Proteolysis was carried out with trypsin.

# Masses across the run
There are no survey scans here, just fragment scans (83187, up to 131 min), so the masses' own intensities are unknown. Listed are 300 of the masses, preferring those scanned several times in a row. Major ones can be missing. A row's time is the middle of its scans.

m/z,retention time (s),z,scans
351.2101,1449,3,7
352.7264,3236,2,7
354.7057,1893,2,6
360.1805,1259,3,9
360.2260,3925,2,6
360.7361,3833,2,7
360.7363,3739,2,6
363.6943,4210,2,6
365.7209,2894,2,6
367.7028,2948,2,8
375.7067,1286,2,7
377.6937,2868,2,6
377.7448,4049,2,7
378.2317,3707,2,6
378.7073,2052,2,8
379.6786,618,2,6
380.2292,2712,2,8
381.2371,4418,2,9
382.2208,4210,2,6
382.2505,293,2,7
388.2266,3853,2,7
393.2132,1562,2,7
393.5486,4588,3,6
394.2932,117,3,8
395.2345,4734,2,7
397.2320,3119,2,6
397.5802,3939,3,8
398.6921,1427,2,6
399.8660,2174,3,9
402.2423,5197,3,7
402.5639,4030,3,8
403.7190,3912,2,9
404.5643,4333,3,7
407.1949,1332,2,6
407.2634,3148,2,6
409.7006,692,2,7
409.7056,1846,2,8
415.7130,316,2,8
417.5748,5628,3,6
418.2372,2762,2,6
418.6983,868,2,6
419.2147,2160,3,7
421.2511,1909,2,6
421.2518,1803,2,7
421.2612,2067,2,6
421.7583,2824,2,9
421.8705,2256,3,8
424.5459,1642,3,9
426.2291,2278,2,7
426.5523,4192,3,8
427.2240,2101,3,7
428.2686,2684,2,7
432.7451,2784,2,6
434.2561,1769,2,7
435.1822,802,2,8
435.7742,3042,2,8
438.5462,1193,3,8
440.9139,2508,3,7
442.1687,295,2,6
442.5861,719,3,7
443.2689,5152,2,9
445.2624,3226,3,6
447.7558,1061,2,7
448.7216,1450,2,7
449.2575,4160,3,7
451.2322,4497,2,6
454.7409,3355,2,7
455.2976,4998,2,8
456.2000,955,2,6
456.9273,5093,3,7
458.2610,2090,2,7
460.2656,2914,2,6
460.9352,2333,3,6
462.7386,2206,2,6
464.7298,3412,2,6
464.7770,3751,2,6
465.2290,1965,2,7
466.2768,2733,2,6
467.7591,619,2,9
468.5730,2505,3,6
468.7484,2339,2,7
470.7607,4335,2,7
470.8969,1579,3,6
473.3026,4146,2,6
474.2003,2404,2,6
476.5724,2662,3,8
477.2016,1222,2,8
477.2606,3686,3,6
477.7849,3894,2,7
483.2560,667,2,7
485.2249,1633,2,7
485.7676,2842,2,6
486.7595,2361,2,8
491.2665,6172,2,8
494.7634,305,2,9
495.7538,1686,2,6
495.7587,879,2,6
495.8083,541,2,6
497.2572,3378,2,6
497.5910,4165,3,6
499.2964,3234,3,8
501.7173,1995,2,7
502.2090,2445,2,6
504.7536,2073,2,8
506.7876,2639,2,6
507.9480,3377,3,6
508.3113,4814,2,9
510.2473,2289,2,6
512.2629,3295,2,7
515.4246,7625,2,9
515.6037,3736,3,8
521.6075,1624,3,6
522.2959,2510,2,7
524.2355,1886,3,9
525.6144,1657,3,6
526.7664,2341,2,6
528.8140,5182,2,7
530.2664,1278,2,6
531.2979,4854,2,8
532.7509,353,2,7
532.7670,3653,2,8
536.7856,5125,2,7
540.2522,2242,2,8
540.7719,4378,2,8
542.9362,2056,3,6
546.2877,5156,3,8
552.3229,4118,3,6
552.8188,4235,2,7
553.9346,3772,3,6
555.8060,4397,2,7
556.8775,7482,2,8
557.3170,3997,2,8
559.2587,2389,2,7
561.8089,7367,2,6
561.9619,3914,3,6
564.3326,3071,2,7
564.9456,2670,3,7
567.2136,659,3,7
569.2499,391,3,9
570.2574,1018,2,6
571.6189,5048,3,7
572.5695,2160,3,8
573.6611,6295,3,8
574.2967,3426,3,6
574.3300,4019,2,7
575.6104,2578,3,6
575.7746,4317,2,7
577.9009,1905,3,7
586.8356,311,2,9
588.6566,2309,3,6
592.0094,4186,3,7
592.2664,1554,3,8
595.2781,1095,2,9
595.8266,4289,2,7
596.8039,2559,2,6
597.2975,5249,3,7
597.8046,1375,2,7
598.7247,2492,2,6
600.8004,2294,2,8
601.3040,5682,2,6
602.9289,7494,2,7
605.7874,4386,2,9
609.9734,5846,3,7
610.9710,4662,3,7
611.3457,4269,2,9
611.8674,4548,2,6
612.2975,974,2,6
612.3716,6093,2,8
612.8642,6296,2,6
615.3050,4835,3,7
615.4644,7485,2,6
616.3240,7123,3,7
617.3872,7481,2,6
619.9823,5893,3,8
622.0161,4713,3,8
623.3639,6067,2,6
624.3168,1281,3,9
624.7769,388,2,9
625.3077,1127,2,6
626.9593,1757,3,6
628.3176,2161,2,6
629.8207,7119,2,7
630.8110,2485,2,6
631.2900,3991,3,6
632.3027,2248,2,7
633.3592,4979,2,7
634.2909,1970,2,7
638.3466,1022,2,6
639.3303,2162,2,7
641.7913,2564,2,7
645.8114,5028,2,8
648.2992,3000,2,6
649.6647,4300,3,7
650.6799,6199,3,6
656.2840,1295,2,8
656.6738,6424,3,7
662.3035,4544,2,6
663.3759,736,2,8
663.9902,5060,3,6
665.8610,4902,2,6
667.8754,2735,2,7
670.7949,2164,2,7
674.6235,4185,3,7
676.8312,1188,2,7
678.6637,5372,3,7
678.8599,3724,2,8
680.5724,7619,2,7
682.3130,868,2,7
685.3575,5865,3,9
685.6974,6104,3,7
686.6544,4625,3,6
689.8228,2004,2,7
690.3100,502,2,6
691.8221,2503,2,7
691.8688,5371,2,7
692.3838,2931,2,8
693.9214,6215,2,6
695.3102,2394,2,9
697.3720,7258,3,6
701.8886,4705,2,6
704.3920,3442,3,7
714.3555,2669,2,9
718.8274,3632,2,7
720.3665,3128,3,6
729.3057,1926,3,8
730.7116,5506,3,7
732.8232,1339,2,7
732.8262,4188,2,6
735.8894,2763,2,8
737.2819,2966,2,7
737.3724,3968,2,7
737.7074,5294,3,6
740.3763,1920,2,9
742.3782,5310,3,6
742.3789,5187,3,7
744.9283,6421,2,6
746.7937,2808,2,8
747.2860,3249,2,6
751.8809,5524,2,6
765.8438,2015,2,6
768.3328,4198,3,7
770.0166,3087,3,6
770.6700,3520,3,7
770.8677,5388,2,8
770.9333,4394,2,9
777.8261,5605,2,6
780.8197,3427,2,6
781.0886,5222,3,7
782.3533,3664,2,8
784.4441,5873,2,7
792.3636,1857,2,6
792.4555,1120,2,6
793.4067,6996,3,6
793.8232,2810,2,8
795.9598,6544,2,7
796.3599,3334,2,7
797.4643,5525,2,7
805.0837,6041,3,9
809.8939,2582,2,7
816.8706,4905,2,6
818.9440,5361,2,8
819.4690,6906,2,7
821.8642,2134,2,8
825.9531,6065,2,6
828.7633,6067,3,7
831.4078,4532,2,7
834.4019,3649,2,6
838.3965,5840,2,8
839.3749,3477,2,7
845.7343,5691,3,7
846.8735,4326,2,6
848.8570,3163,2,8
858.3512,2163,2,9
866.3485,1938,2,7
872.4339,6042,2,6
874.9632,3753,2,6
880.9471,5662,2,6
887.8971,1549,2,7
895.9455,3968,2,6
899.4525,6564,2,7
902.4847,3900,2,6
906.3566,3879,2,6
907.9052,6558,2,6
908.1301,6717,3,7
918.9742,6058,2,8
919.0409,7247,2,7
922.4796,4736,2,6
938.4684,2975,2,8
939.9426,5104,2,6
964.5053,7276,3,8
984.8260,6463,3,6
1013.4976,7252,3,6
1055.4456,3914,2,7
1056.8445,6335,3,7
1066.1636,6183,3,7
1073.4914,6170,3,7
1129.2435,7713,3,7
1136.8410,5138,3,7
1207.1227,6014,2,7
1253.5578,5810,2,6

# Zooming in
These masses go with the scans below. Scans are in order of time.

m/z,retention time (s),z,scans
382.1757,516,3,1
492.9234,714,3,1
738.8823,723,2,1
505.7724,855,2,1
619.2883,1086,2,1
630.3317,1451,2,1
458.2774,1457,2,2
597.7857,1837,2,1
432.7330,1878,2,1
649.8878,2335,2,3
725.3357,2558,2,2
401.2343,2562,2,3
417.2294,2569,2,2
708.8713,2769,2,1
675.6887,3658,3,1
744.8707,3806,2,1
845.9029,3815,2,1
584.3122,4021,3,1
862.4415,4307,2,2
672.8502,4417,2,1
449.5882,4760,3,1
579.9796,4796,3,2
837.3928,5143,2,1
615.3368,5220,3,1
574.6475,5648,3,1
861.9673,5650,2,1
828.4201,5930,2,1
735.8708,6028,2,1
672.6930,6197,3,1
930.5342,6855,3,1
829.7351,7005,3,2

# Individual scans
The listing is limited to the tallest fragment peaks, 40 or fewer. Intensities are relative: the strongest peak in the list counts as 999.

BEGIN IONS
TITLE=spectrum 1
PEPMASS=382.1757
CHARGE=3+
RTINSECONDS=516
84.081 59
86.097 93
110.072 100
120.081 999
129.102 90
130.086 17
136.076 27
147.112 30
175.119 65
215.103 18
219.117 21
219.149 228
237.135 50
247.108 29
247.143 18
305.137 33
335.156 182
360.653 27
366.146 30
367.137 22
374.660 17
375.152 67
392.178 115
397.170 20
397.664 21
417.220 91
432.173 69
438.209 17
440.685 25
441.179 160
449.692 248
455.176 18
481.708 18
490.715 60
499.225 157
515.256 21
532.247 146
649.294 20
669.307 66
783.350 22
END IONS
Candidates, best first:
* FVDNHDNQR 99%
What each peak is: 110.072 -> imm. H; 120.081 -> imm. F; 175.119 -> y_1; 215.103 -> int VD; 219.149 -> a_2; 247.143 -> b_2; 335.156 -> y_5++; 367.137 -> int DNH; 392.178 -> y_6++; 417.220 -> y_3; 440.685 -> y_7-H2O++; 441.179 -> y_7-NH3++; 449.692 -> y_7++; 490.715 -> y_8-NH3++; 499.225 -> y_8++; 532.247 -> y_4; 669.307 -> y_5; 783.350 -> y_6

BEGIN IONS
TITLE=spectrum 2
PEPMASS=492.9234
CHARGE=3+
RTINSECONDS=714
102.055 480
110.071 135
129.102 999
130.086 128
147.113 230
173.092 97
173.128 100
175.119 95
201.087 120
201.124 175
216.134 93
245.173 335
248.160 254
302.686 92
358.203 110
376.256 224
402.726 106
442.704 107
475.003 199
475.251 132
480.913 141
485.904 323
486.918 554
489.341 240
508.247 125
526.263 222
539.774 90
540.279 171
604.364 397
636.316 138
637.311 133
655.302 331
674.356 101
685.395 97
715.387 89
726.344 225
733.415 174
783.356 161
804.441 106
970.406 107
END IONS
Candidates, best first:
* EGASKAEAEDIKTK 99%
What each peak is: 102.055 -> a_1; 129.102 -> y_1-H2O; 130.086 -> y_1-NH3; 147.113 -> y_1; 173.092 -> int AE-CO; 201.087 -> int AE; 216.134 -> int SK; 245.173 -> y_4++; 248.160 -> y_2; 302.686 -> y_5++; 358.203 -> y_6-H2O++; 376.256 -> y_3; 402.726 -> y_7++; 486.918 -> precursor-H2O+++; 489.341 -> y_4; 526.263 -> b_6-H2O; 604.364 -> y_5; 655.302 -> b_7-H2O; 674.356 -> y_13++; 715.387 -> y_6-H2O; 726.344 -> b_8-H2O; 733.415 -> y_6; 804.441 -> y_7; 970.406 -> b_10-H2O

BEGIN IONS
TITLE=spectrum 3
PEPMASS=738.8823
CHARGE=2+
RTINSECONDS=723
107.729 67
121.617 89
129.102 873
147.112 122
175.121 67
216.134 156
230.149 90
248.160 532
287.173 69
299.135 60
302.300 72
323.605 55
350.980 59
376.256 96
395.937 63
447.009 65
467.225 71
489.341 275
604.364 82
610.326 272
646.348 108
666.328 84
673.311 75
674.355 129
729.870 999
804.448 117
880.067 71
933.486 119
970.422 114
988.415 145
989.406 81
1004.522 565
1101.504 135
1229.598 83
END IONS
Same neutral mass as scan 2, at another charge and at about the same time. The peaks in common include scan 2's y_1, y_2, y_3, y_4, y_5, y_7 and y_13++.
Candidates, best first:
* EGASKAEAEDIKTK 99%
What each peak is: 129.102 -> y_1-H2O; 147.112 -> y_1; 216.134 -> int SK; 230.149 -> y_2-H2O; 248.160 -> y_2; 376.256 -> y_3; 489.341 -> y_4; 604.364 -> y_5; 610.326 -> y_11++; 673.311 -> b_7; 674.355 -> y_13++; 729.870 -> precursor-H2O++; 804.448 -> y_7; 933.486 -> y_8; 970.422 -> b_10-H2O; 988.415 -> b_10; 1004.522 -> y_9; 1101.504 -> b_11; 1229.598 -> b_12

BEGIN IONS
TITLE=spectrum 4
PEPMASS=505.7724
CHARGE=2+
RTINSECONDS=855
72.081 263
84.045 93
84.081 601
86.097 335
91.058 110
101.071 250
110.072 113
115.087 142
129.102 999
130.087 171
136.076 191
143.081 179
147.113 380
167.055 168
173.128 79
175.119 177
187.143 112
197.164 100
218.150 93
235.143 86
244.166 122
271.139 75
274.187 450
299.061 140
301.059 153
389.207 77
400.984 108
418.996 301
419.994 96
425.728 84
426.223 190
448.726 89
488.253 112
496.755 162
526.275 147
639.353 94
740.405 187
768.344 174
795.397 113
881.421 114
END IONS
Candidates, best first:
* AAQTLHDVR 99%
What each peak is: 72.081 -> imm. V; 84.045 -> imm. Q-NH3; 86.097 -> imm. L/I; 101.071 -> imm. Q; 110.072 -> imm. H; 115.087 -> a_2; 143.081 -> b_2; 175.119 -> y_1; 271.139 -> b_3; 274.187 -> y_2; 425.728 -> y_7-H2O++; 426.223 -> y_7-NH3++; 526.275 -> y_4; 639.353 -> y_5; 740.405 -> y_6

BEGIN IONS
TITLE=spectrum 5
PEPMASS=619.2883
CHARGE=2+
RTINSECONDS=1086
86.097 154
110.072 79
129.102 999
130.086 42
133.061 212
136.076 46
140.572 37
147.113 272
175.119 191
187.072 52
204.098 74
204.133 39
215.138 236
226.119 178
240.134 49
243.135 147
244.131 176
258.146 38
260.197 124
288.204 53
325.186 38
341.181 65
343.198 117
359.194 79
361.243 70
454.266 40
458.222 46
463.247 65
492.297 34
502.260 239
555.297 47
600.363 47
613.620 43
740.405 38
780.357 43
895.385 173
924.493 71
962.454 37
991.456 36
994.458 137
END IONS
Candidates, best first:
* DKVDYDPNSGK 95%
What each peak is: 129.102 -> y_1-H2O; 130.086 -> y_1-NH3; 136.076 -> imm. Y; 147.113 -> y_1; 204.133 -> y_2; 226.119 -> b_2-H2O; 244.131 -> b_2; 325.186 -> b_3-H2O; 343.198 -> b_3; 458.222 -> b_4; 502.260 -> y_5; 780.357 -> y_7; 895.385 -> y_8; 994.458 -> y_9

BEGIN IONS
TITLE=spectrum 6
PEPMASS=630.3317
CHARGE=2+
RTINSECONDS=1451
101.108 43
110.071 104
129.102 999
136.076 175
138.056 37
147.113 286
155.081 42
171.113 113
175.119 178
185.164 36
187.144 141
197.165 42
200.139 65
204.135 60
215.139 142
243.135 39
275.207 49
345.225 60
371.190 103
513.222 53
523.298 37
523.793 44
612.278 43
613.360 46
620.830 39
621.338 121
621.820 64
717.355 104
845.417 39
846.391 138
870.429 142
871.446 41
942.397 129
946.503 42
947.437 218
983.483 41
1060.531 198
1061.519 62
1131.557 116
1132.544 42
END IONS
Candidates, best first:
* KALTEAEGDVAR 98%
What each peak is: 101.108 -> a_1; 175.119 -> y_1; 200.139 -> b_2; 345.225 -> y_3; 621.338 -> precursor-H2O++; 621.820 -> precursor-NH3++; 717.355 -> y_7; 846.391 -> y_8; 947.437 -> y_9; 1060.531 -> y_10; 1131.557 -> y_11

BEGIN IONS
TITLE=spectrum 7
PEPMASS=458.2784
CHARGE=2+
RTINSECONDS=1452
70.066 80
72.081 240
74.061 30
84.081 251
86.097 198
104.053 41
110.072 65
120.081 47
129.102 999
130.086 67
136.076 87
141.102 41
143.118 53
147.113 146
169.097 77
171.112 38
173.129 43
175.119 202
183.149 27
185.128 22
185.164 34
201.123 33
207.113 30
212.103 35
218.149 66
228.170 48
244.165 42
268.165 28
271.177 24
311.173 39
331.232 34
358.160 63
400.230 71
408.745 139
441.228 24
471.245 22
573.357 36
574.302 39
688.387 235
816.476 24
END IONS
Candidates, best first:
* KVDELIAK 85%
* something else 15%
What each peak is: 72.081 -> imm. V; 84.081 -> imm. K-NH3; 86.097 -> imm. L/I; 129.102 -> y_1-H2O; 130.086 -> y_1-NH3; 147.113 -> y_1; 201.123 -> y_2-NH3; 218.149 -> y_2; 228.170 -> b_2; 331.232 -> y_3; 358.160 -> int DEL; 471.245 -> int DELI; 573.357 -> y_5; 688.387 -> y_6

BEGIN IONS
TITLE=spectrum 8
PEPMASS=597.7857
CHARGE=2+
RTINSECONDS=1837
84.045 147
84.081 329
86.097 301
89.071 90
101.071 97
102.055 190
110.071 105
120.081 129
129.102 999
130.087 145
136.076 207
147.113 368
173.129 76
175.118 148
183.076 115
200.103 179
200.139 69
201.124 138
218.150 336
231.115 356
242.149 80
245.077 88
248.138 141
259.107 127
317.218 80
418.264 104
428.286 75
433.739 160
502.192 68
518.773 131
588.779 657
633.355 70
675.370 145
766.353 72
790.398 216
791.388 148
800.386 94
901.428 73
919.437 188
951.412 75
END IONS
Candidates, best first:
* QFEDEQTVAK 99%
What each peak is: 84.045 -> imm. E-H2O; 84.081 -> imm. K-NH3; 101.071 -> a_1; 102.055 -> imm. E; 120.081 -> imm. F; 129.102 -> y_1-H2O; 130.087 -> y_1-NH3; 147.113 -> y_1; 200.139 -> y_2-H2O; 201.124 -> y_2-NH3; 218.150 -> y_2; 245.077 -> int ED; 248.138 -> a_2; 259.107 -> b_2-NH3; 317.218 -> y_3; 418.264 -> y_4; 502.192 -> b_4-H2O; 588.779 -> precursor-H2O++; 675.370 -> y_6; 790.398 -> y_7; 901.428 -> y_8-H2O; 919.437 -> y_8

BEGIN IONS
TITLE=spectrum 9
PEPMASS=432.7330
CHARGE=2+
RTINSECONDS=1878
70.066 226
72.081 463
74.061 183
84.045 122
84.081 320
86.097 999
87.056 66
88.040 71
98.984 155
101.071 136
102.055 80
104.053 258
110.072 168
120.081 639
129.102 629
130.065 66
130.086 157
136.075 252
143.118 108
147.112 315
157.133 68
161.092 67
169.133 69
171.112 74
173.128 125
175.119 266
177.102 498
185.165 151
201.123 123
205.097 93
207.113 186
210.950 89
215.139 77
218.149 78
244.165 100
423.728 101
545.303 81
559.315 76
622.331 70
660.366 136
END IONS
Candidates, best first:
* GFTNINAK 70%
* something else 30%
What each peak is: 74.061 -> imm. T; 84.081 -> imm. K-NH3; 86.097 -> imm. L/I; 87.056 -> imm. N; 120.081 -> imm. F; 129.102 -> y_1-H2O; 130.086 -> y_1-NH3; 147.112 -> y_1; 177.102 -> a_2; 201.123 -> y_2-NH3; 205.097 -> b_2; 218.149 -> y_2; 423.728 -> precursor-H2O++; 559.315 -> y_5; 660.366 -> y_6

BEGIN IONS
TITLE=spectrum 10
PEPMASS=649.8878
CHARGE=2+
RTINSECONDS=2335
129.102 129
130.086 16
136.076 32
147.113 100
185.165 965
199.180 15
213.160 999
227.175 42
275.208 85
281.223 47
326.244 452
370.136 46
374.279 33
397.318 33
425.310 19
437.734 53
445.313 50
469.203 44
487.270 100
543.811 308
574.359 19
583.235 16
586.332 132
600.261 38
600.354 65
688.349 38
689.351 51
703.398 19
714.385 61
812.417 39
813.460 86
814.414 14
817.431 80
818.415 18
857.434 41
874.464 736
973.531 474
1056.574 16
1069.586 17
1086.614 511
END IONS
Candidates, best first:
* VILVGNEEAVKK 99%
What each peak is: 129.102 -> y_1-H2O; 130.086 -> y_1-NH3; 147.113 -> y_1; 185.165 -> a_2; 199.180 -> int IL-CO; 213.160 -> b_2; 227.175 -> int IL; 275.208 -> y_2; 326.244 -> b_3; 374.279 -> y_3; 397.318 -> a_4; 425.310 -> b_4; 437.734 -> y_8++; 445.313 -> y_4; 487.270 -> y_9++; 543.811 -> y_10++; 574.359 -> y_5; 600.354 -> y_11++; 703.398 -> y_6; 857.434 -> y_8-NH3; 874.464 -> y_8; 973.531 -> y_9; 1069.586 -> y_10-NH3; 1086.614 -> y_10

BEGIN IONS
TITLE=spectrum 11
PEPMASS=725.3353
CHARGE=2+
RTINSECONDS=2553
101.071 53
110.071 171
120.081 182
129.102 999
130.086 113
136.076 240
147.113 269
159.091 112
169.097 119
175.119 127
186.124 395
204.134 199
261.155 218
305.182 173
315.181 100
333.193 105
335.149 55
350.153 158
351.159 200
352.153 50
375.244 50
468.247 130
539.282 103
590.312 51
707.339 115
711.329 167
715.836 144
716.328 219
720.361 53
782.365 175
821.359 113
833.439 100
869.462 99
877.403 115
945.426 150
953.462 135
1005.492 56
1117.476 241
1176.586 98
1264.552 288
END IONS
Candidates, best first:
* GKFGDYAGDAYTGK 99%
What each peak is: 120.081 -> imm. F; 129.102 -> y_1-H2O; 130.086 -> y_1-NH3; 136.076 -> imm. Y; 147.113 -> y_1; 169.097 -> b_2-NH3; 186.124 -> b_2; 204.134 -> y_2; 305.182 -> y_3; 315.181 -> b_3-H2O; 333.193 -> b_3; 468.247 -> y_4; 539.282 -> y_5; 711.329 -> y_7; 716.328 -> precursor-H2O++; 782.365 -> y_8; 945.426 -> y_9; 1117.476 -> y_11; 1264.552 -> y_12

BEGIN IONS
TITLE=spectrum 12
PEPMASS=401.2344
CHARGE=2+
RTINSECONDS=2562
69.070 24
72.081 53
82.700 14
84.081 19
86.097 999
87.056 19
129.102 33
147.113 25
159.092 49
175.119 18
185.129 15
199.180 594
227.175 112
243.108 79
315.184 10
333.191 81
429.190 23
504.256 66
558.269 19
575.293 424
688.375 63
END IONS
Candidates, best first:
* IIAGNWK 98%
What each peak is: 84.081 -> imm. K-NH3; 86.097 -> imm. L/I; 87.056 -> imm. N; 129.102 -> y_1-H2O; 147.113 -> y_1; 159.092 -> imm. W; 185.129 -> int IA; 199.180 -> a_2; 227.175 -> b_2; 243.108 -> int AGN; 315.184 -> y_2-H2O; 333.191 -> y_2; 429.190 -> int AGNW; 504.256 -> y_4; 558.269 -> y_5-NH3; 575.293 -> y_5; 688.375 -> y_6

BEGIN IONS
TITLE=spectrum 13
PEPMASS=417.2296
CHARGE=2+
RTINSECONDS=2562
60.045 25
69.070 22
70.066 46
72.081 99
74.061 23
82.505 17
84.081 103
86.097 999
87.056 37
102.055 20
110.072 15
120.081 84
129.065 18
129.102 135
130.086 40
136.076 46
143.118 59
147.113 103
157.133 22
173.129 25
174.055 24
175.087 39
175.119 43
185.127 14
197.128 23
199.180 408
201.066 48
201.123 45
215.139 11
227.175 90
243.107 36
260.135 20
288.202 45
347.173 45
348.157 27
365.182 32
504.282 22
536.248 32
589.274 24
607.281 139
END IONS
Compared with scan 12, the neutral mass is about 31.99 Da heavier. Shared peaks include scan 12's b_2 and y_1. Moved by the same mass: that scan's y_2 to 365.182, y_4 to 536.248, y_5 to 607.281.
Candidates, best first:
* IIAGNW(diox)K 90%
What each peak is: 84.081 -> imm. K-NH3; 86.097 -> imm. L/I; 87.056 -> imm. N; 129.065 -> int AG; 129.102 -> y_1-H2O; 130.086 -> y_1-NH3; 147.113 -> y_1; 157.133 -> int IA-CO; 185.127 -> int IA; 199.180 -> a_2; 227.175 -> b_2; 243.107 -> int AGN; 347.173 -> y_2-H2O; 348.157 -> y_2-NH3; 365.182 -> y_2; 536.248 -> y_4; 607.281 -> y_5

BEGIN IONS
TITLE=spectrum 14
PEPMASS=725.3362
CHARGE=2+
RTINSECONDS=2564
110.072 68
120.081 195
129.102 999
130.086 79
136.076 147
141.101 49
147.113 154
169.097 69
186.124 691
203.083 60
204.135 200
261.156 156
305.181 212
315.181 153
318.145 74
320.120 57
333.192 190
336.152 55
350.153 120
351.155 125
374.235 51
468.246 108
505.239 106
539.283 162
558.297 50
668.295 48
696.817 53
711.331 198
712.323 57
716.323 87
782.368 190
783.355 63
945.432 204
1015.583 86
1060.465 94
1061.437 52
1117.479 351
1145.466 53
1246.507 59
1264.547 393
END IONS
The same precursor as scan 11 and at about the same time. The peaks in common include that scan's y_3, y_4, y_5, y_7, y_8, y_9, y_11 and y_12.
Candidates, best first:
* GKFGDYAGDAYTGK 99%
What each peak is: 120.081 -> imm. F; 129.102 -> y_1-H2O; 130.086 -> y_1-NH3; 136.076 -> imm. Y; 147.113 -> y_1; 169.097 -> b_2-NH3; 186.124 -> b_2; 204.135 -> y_2; 305.181 -> y_3; 315.181 -> b_3-H2O; 333.192 -> b_3; 468.246 -> y_4; 505.239 -> b_5; 539.283 -> y_5; 696.817 -> y_13++; 711.331 -> y_7; 716.323 -> precursor-H2O++; 782.368 -> y_8; 945.432 -> y_9; 1060.465 -> y_10; 1117.479 -> y_11; 1264.547 -> y_12

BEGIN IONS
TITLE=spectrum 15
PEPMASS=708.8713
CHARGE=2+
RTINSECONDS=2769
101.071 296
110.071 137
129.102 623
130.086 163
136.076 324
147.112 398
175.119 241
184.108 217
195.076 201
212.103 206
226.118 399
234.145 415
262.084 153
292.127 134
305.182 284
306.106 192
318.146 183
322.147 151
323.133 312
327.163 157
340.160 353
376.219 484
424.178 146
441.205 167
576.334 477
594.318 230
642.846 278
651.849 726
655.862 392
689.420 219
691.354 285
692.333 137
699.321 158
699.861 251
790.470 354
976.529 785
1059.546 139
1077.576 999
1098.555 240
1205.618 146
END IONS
Candidates, best first:
* NPQTGETISIAASK 99%
What each peak is: 101.071 -> imm. Q; 129.102 -> y_1-H2O; 130.086 -> y_1-NH3; 147.112 -> y_1; 184.108 -> a_2; 195.076 -> b_2-NH3; 212.103 -> b_2; 226.118 -> int PQ; 234.145 -> y_2; 305.182 -> y_3; 322.147 -> b_3-H2O; 323.133 -> b_3-NH3; 327.163 -> int PQT; 340.160 -> b_3; 376.219 -> y_4; 424.178 -> b_4-NH3; 441.205 -> b_4; 576.334 -> y_6; 594.318 -> y_12-H2O++; 642.846 -> y_13-H2O++; 651.849 -> y_13++; 689.420 -> y_7; 699.861 -> precursor-H2O++; 790.470 -> y_8; 976.529 -> y_10; 1077.576 -> y_11

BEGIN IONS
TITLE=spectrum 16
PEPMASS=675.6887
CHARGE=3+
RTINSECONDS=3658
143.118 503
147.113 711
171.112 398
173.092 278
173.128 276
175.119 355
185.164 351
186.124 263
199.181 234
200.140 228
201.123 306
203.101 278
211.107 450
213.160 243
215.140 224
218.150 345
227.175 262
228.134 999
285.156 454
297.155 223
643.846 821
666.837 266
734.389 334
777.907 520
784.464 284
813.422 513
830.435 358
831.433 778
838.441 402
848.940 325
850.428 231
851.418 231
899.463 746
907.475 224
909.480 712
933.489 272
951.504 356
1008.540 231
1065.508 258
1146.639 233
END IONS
Candidates, best first:
* VQTAASGTYEQTLKSEIAK 90%
What each peak is: 147.113 -> y_1; 200.140 -> a_2; 201.123 -> y_2-NH3; 211.107 -> b_2-NH3; 218.150 -> y_2; 228.134 -> b_2; 734.389 -> y_13++; 777.907 -> y_14++; 813.422 -> y_15++; 848.940 -> y_16++; 899.463 -> y_17++; 1146.639 -> y_10

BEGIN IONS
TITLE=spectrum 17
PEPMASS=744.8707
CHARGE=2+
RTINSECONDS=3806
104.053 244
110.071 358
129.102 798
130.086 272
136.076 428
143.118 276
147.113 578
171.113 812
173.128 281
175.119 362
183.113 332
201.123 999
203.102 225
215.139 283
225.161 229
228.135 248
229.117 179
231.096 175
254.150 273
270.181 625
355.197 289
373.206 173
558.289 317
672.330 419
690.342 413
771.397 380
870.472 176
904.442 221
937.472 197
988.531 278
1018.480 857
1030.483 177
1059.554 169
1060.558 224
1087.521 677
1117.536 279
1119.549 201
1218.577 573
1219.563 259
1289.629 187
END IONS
Candidates, best first: unassigned
Part of the spectrum fits: VTATVNDVAESVER/2 at m/z 745.38, with 175.119 -> y_1; 201.123 -> b_2; 373.206 -> b_4; 690.342 -> y_6; 904.442 -> y_8; 1018.480 -> y_9; 1087.521 -> b_11; 1289.629 -> y_12

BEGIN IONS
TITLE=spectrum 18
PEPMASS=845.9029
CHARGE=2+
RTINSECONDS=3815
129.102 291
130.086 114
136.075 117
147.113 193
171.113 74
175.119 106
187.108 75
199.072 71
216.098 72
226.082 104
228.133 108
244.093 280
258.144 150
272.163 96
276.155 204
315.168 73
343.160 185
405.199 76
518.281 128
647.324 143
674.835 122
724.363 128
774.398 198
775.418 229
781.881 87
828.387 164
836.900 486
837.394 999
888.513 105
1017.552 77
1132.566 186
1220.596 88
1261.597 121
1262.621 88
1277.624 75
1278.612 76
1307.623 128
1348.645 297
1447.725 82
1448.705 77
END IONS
Candidates, best first:
* QDVSEDEIKELEEK 99%
What each peak is: 129.102 -> y_1-H2O; 130.086 -> y_1-NH3; 147.113 -> y_1; 187.108 -> int VS; 216.098 -> a_2; 226.082 -> b_2-H2O; 244.093 -> b_2; 258.144 -> y_2-H2O; 276.155 -> y_2; 315.168 -> a_3; 343.160 -> b_3; 405.199 -> y_3; 518.281 -> y_4; 647.324 -> y_5; 674.835 -> y_11++; 724.363 -> y_12++; 775.418 -> y_6; 781.881 -> y_13++; 836.900 -> precursor-H2O++; 837.394 -> precursor-NH3++; 888.513 -> y_7; 1017.552 -> y_8; 1132.566 -> y_9; 1261.597 -> y_10; 1348.645 -> y_11; 1447.725 -> y_12

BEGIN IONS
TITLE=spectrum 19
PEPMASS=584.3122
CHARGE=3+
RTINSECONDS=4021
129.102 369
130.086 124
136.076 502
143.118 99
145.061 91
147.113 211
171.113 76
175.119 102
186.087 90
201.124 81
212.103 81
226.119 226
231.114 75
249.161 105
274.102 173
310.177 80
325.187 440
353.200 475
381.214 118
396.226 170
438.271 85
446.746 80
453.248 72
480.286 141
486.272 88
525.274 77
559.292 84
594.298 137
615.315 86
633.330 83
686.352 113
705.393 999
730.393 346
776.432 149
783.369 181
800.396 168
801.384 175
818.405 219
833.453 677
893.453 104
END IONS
Candidates, best first:
* EFKVEANVGAPQVAYK with an M+1 precursor 90%
What each peak is: 129.102 -> y_1-H2O; 130.086 -> y_1-NH3; 136.076 -> imm. Y; 143.118 -> int VA-CO; 147.113 -> y_1; 171.113 -> int VA; 186.087 -> int AN; 226.119 -> int PQ; 310.177 -> y_2; 325.187 -> int PQV; 353.200 -> y_6++; 381.214 -> y_3; 396.226 -> int APQV; 480.286 -> y_4; 486.272 -> b_4-H2O; 559.292 -> int PQVAY; 615.315 -> b_5-H2O; 633.330 -> b_5; 686.352 -> b_6-H2O; 705.393 -> y_6; 776.432 -> y_7; 800.396 -> b_7-H2O; 801.384 -> b_7-NH3; 818.405 -> b_7; 833.453 -> y_8

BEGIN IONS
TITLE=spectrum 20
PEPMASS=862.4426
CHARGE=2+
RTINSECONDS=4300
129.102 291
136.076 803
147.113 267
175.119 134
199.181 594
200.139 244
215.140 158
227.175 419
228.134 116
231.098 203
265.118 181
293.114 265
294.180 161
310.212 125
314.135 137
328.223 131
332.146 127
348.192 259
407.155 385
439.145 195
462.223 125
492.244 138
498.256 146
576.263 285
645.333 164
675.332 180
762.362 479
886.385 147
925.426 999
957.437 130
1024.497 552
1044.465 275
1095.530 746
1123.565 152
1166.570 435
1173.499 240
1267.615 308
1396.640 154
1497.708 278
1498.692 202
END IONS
Candidates, best first:
* ILTETAAVYSVNDAEK 99%
What each peak is: 129.102 -> y_1-H2O; 136.076 -> imm. Y; 147.113 -> y_1; 199.181 -> a_2; 215.140 -> int LT; 227.175 -> b_2; 231.098 -> int TE; 310.212 -> b_3-H2O; 314.135 -> int TET-H2O; 328.223 -> b_3; 332.146 -> int TET; 462.223 -> y_4; 576.263 -> y_5; 675.332 -> y_6; 762.362 -> y_7; 925.426 -> y_8; 1024.497 -> y_9; 1095.530 -> y_10; 1166.570 -> y_11; 1267.615 -> y_12; 1497.708 -> y_14

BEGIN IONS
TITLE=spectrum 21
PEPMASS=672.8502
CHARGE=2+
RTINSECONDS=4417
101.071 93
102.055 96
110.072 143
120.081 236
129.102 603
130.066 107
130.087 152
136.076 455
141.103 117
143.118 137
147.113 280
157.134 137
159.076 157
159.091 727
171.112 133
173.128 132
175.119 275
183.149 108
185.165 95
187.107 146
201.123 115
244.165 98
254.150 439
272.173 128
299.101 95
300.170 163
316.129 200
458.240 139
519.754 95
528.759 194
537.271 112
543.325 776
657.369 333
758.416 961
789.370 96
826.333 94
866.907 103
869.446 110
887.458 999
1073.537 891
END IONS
Candidates, best first:
* ASIWETNPGTIR 99%
What each peak is: 102.055 -> imm. E; 159.076 -> b_2; 159.091 -> imm. W; 173.128 -> int SI-CO; 175.119 -> y_1; 201.123 -> int SI; 244.165 -> a_3; 254.150 -> b_3-H2O; 300.170 -> int IW; 316.129 -> int WE; 458.240 -> b_4; 528.759 -> y_9-NH3++; 537.271 -> y_9++; 543.325 -> y_5; 657.369 -> y_6; 758.416 -> y_7; 869.446 -> y_8-H2O; 887.458 -> y_8; 1073.537 -> y_9

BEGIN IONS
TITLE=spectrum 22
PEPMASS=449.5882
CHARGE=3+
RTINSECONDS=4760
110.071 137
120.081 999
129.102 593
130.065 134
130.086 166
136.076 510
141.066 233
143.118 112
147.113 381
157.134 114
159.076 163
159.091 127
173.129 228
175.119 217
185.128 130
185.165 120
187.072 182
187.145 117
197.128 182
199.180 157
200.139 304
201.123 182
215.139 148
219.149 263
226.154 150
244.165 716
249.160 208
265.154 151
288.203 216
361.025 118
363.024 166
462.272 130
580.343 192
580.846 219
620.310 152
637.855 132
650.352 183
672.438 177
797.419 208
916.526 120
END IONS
Candidates, best first:
* ADTIRDVIAFPK with an M+1 precursor 90%
What each peak is: 120.081 -> imm. F; 129.102 -> y_1-H2O; 130.086 -> y_1-NH3; 147.113 -> y_1; 159.076 -> a_2; 187.072 -> b_2; 226.154 -> y_2-H2O; 244.165 -> y_2; 462.272 -> y_4; 580.343 -> y_10++; 580.846 -> y_10++ isotope; 637.855 -> y_11++

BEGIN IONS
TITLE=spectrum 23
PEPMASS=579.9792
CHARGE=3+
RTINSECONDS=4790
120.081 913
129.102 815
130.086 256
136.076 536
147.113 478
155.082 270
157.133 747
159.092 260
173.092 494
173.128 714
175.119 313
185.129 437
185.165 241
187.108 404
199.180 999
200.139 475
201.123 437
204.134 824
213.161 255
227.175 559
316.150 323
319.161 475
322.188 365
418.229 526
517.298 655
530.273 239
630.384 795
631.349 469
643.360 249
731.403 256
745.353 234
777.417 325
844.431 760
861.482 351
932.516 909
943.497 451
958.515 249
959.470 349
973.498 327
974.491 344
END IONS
Candidates, best first:
* EAPLHISNVM(ox)LVVDGK 90%
What each peak is: 129.102 -> y_1-H2O; 130.086 -> y_1-NH3; 147.113 -> y_1; 173.092 -> a_2; 187.108 -> y_2-NH3; 204.134 -> y_2; 319.161 -> y_3; 418.229 -> y_4; 517.298 -> y_5; 530.273 -> b_5-H2O; 630.384 -> y_6; 643.360 -> b_6-H2O; 777.417 -> y_7; 844.431 -> b_8-H2O; 943.497 -> b_9-H2O; 973.498 -> y_9-NH3

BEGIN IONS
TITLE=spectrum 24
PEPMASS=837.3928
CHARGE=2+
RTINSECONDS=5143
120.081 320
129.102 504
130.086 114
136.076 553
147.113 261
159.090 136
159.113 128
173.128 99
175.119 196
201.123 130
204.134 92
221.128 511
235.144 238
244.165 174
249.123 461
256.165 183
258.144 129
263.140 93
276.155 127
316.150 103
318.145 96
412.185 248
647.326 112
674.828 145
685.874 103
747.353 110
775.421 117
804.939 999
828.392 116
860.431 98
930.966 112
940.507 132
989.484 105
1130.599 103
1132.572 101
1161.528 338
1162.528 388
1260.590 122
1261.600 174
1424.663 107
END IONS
Against scan 18, the neutral mass is about 17.02 Da lighter. The peaks in common include scan 18's y_1, y_2, y_5, y_6, y_9 and y_11++.
Candidates, best first:
* (pyro)-QDVSEDEIKELEEK 99%
What each peak is: 129.102 -> y_1-H2O; 130.086 -> y_1-NH3; 147.113 -> y_1; 258.144 -> y_2-H2O; 276.155 -> y_2; 647.326 -> y_5; 674.828 -> y_11++; 775.421 -> y_6; 828.392 -> precursor-H2O++; 1132.572 -> y_9
Likely interfering peptide: TFYVGDEIEQDDIK/2 at m/z 836.39, with 249.123 -> b_2; 412.185 -> b_3; 747.353 -> y_6; 860.431 -> y_7; 989.484 -> y_8; 1161.528 -> y_10; 1260.590 -> y_11

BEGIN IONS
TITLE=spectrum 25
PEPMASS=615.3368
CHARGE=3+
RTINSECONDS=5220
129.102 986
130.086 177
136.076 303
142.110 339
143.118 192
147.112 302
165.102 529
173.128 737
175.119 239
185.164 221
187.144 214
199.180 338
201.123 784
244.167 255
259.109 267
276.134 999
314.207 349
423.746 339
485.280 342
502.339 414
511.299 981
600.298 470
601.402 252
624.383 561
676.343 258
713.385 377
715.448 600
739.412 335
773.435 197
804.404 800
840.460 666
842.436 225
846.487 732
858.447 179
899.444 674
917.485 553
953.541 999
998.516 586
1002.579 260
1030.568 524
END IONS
Candidates, best first:
* KENLDIEGVMNVLNKK 99%
What each peak is: 129.102 -> y_1-H2O; 130.086 -> y_1-NH3; 147.112 -> y_1; 423.746 -> y_7++; 485.280 -> b_4; 502.339 -> y_4; 600.298 -> b_5; 601.402 -> y_5; 713.385 -> b_6; 715.448 -> y_6; 840.460 -> b_15-H2O++; 842.436 -> b_7; 846.487 -> y_7; 858.447 -> y_15++; 899.444 -> b_8; 998.516 -> b_9; 1002.579 -> y_9
Likely interfering peptide: FQLTDIPAAPR/2 at m/z 614.84, with 175.119 -> y_1; 276.134 -> b_2; 511.299 -> y_5; 624.383 -> y_6; 739.412 -> y_7; 953.541 -> y_9

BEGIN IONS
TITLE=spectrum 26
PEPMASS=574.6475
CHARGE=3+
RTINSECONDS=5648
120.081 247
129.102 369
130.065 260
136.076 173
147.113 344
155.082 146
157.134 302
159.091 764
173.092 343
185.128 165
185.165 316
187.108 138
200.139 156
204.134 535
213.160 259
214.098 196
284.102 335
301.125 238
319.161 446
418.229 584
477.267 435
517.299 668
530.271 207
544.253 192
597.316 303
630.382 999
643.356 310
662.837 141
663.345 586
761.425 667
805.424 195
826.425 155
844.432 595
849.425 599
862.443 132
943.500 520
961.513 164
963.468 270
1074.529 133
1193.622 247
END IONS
Relative to scan 23, the neutral mass is about 16.00 Da lighter. Shared peaks include that scan's y_1, y_2, y_3, y_4, y_5 and y_6. Moved by the same mass: scan 23's y_7 to 761.425.
Candidates, best first:
* EAPLHISNVMLVVDGK 99%
What each peak is: 129.102 -> y_1-H2O; 147.113 -> y_1; 173.092 -> a_2; 185.165 -> int LV-CO; 187.108 -> y_2-NH3; 204.134 -> y_2; 213.160 -> int LV; 319.161 -> y_3; 418.229 -> y_4; 517.299 -> y_5; 530.271 -> b_5-H2O; 630.382 -> y_6; 643.356 -> b_6-H2O; 761.425 -> y_7; 844.432 -> b_8-H2O; 862.443 -> b_8; 943.500 -> b_9-H2O; 961.513 -> b_9
Likely interfering peptide: WNWWGSSVK/2 at m/z 575.28, with 477.267 -> y_5; 663.345 -> y_6; 849.425 -> y_7; 963.468 -> y_8

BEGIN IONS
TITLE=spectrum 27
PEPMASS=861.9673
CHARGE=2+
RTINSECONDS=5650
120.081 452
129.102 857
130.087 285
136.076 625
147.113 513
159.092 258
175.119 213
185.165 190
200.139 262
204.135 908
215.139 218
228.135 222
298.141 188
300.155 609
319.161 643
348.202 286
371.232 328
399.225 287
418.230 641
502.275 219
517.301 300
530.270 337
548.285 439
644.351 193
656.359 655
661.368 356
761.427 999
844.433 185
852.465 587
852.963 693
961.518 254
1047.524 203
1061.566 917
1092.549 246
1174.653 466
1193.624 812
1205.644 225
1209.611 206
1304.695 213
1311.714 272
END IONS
Candidates, best first:
* EAPLHISNVMLVVDGK with an M+1 precursor 99%
What each peak is: 129.102 -> y_1-H2O; 130.087 -> y_1-NH3; 147.113 -> y_1; 204.135 -> y_2; 298.141 -> b_3; 319.161 -> y_3; 348.202 -> int PLH; 418.230 -> y_4; 517.301 -> y_5; 530.270 -> b_5-H2O; 548.285 -> b_5; 644.351 -> b_12-NH3++; 656.359 -> y_12++; 661.368 -> b_6; 761.427 -> y_7; 844.433 -> b_8-H2O; 852.465 -> precursor-H2O++; 852.963 -> precursor-NH3++; 961.518 -> b_9; 1061.566 -> y_10; 1092.549 -> b_10; 1174.653 -> y_11; 1205.644 -> b_11; 1304.695 -> b_12; 1311.714 -> y_12

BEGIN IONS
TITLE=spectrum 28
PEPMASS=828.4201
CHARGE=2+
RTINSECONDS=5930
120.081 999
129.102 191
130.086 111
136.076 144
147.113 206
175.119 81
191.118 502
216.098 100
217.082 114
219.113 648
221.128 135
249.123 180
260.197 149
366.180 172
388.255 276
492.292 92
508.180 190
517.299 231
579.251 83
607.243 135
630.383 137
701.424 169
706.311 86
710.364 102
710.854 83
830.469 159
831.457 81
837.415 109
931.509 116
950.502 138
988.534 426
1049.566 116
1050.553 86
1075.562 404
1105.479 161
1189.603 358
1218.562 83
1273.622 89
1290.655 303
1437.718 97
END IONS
Candidates, best first:
* AFFTNSGTEAIEGALK 99%
What each peak is: 120.081 -> imm. F; 129.102 -> y_1-H2O; 130.086 -> y_1-NH3; 147.113 -> y_1; 191.118 -> a_2; 216.098 -> int TN; 219.113 -> b_2; 221.128 -> int FT-CO; 249.123 -> int FT; 260.197 -> y_2; 366.180 -> b_3; 388.255 -> y_4; 517.299 -> y_5; 630.383 -> y_6; 701.424 -> y_7; 710.364 -> y_14-H2O++; 710.854 -> y_14-NH3++; 830.469 -> y_8; 931.509 -> y_9; 988.534 -> y_10; 1075.562 -> y_11; 1189.603 -> y_12; 1273.622 -> y_13-NH3; 1290.655 -> y_13; 1437.718 -> y_14

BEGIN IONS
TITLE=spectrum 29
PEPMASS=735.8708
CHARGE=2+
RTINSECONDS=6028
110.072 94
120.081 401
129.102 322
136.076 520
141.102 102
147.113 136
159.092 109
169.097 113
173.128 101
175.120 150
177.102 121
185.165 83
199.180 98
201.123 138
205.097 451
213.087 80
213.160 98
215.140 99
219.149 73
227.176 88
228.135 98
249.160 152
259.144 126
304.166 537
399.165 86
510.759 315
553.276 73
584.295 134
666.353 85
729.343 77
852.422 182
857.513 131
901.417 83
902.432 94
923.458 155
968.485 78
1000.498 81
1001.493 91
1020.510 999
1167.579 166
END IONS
Candidates, best first:
* GFVFPAGEIYGGTR 99%
What each peak is: 120.081 -> imm. F; 136.076 -> imm. Y; 141.102 -> int PA-CO; 169.097 -> int PA; 175.120 -> y_1; 177.102 -> a_2; 205.097 -> b_2; 304.166 -> b_3; 510.759 -> y_10++; 553.276 -> y_5; 584.295 -> y_11++; 666.353 -> y_6; 852.422 -> y_8; 923.458 -> y_9; 1020.510 -> y_10; 1167.579 -> y_11

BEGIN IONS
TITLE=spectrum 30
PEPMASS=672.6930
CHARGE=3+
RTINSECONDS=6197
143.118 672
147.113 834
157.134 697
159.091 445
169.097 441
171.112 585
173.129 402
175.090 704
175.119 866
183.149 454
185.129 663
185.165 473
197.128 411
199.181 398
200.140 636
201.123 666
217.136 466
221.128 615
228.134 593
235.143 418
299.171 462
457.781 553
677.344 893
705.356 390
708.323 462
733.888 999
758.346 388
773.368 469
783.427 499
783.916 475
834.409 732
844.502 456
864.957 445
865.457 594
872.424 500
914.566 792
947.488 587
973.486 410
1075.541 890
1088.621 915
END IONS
Candidates, best first:
* AMEAVQQAVSSPLLETTIK 60%
* something else 40%
What each peak is: 147.113 -> y_1; 175.090 -> a_2; 457.781 -> y_8++; 758.346 -> b_7; 914.566 -> y_8; 1088.621 -> y_10

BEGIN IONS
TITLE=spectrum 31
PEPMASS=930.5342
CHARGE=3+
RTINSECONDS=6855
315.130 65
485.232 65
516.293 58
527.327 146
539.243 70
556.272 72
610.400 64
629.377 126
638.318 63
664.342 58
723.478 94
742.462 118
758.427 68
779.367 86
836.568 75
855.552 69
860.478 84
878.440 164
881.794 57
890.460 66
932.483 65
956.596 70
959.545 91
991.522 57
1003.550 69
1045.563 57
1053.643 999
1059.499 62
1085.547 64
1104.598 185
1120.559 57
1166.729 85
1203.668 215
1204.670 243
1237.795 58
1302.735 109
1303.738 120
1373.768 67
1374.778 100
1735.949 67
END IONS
Candidates, best first:
* TGKPLLIIAEDVDGEALPTLILNNIR with an M+1 precursor 90%
What each peak is: 516.293 -> y_4; 527.327 -> y_9++; 610.400 -> b_6; 629.377 -> y_5; 723.478 -> b_7; 742.462 -> y_6; 836.568 -> b_8; 855.552 -> y_7; 932.483 -> y_17-H2O++; 956.596 -> y_8; 1053.643 -> y_9; 1166.729 -> y_10; 1237.795 -> y_11; 1735.949 -> b_17

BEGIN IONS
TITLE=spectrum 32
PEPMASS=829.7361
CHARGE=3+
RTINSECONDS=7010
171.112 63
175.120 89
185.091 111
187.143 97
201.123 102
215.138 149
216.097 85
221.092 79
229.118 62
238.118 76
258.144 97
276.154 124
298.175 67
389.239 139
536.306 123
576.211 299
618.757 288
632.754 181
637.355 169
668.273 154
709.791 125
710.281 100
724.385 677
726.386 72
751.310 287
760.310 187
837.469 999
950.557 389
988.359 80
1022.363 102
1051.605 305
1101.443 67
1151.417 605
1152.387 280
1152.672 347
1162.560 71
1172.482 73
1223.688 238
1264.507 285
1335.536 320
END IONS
Candidates, best first:
* YGNDDDRADEIATTLLSTFLEK 99%
What each peak is: 187.143 -> int TL-CO; 201.123 -> int LS; 215.138 -> int TL; 221.092 -> b_2; 258.144 -> y_2-H2O; 276.154 -> y_2; 389.239 -> y_3; 536.306 -> y_4; 576.211 -> b_10++; 632.754 -> b_11++; 637.355 -> y_5; 668.273 -> b_12++; 709.791 -> b_13-H2O++; 710.281 -> b_13-NH3++; 724.385 -> y_6; 760.310 -> b_14-H2O++; 837.469 -> y_7; 950.557 -> y_8; 1051.605 -> y_9; 1151.417 -> b_10; 1162.560 -> y_21++; 1223.688 -> y_11; 1264.507 -> b_11; 1335.536 -> b_12

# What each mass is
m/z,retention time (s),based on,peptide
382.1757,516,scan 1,FVDNHDNQR
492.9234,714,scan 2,EGASKAEAEDIKTK
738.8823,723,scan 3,EGASKAEAEDIKTK
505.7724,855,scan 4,AAQTLHDVR
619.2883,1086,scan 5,DKVDYDPNSGK
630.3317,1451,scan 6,KALTEAEGDVAR
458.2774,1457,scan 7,KVDELIAK
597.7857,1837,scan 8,QFEDEQTVAK
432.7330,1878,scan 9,GFTNINAK (uncertain)
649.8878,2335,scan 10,VILVGNEEAVKK
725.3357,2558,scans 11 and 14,GKFGDYAGDAYTGK
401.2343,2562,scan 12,IIAGNWK
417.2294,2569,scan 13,IIAGNW(diox)K
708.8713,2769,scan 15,NPQTGETISIAASK
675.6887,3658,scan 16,VQTAASGTYEQTLKSEIAK
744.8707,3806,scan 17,unassigned
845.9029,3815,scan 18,QDVSEDEIKELEEK
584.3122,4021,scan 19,EFKVEANVGAPQVAYK with an M+1 precursor
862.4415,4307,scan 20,ILTETAAVYSVNDAEK
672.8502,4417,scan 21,ASIWETNPGTIR
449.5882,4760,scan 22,ADTIRDVIAFPK with an M+1 precursor
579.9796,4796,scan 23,EAPLHISNVM(ox)LVVDGK
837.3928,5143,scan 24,(pyro)-QDVSEDEIKELEEK
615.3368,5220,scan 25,KENLDIEGVMNVLNKK
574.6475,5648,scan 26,EAPLHISNVMLVVDGK
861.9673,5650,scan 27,EAPLHISNVMLVVDGK with an M+1 precursor
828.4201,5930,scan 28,AFFTNSGTEAIEGALK
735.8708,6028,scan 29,GFVFPAGEIYGGTR
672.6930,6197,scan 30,AMEAVQQAVSSPLLETTIK (uncertain)
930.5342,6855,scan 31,TGKPLLIIAEDVDGEALPTLILNNIR with an M+1 precursor
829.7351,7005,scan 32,YGNDDDRADEIATTLLSTFLEK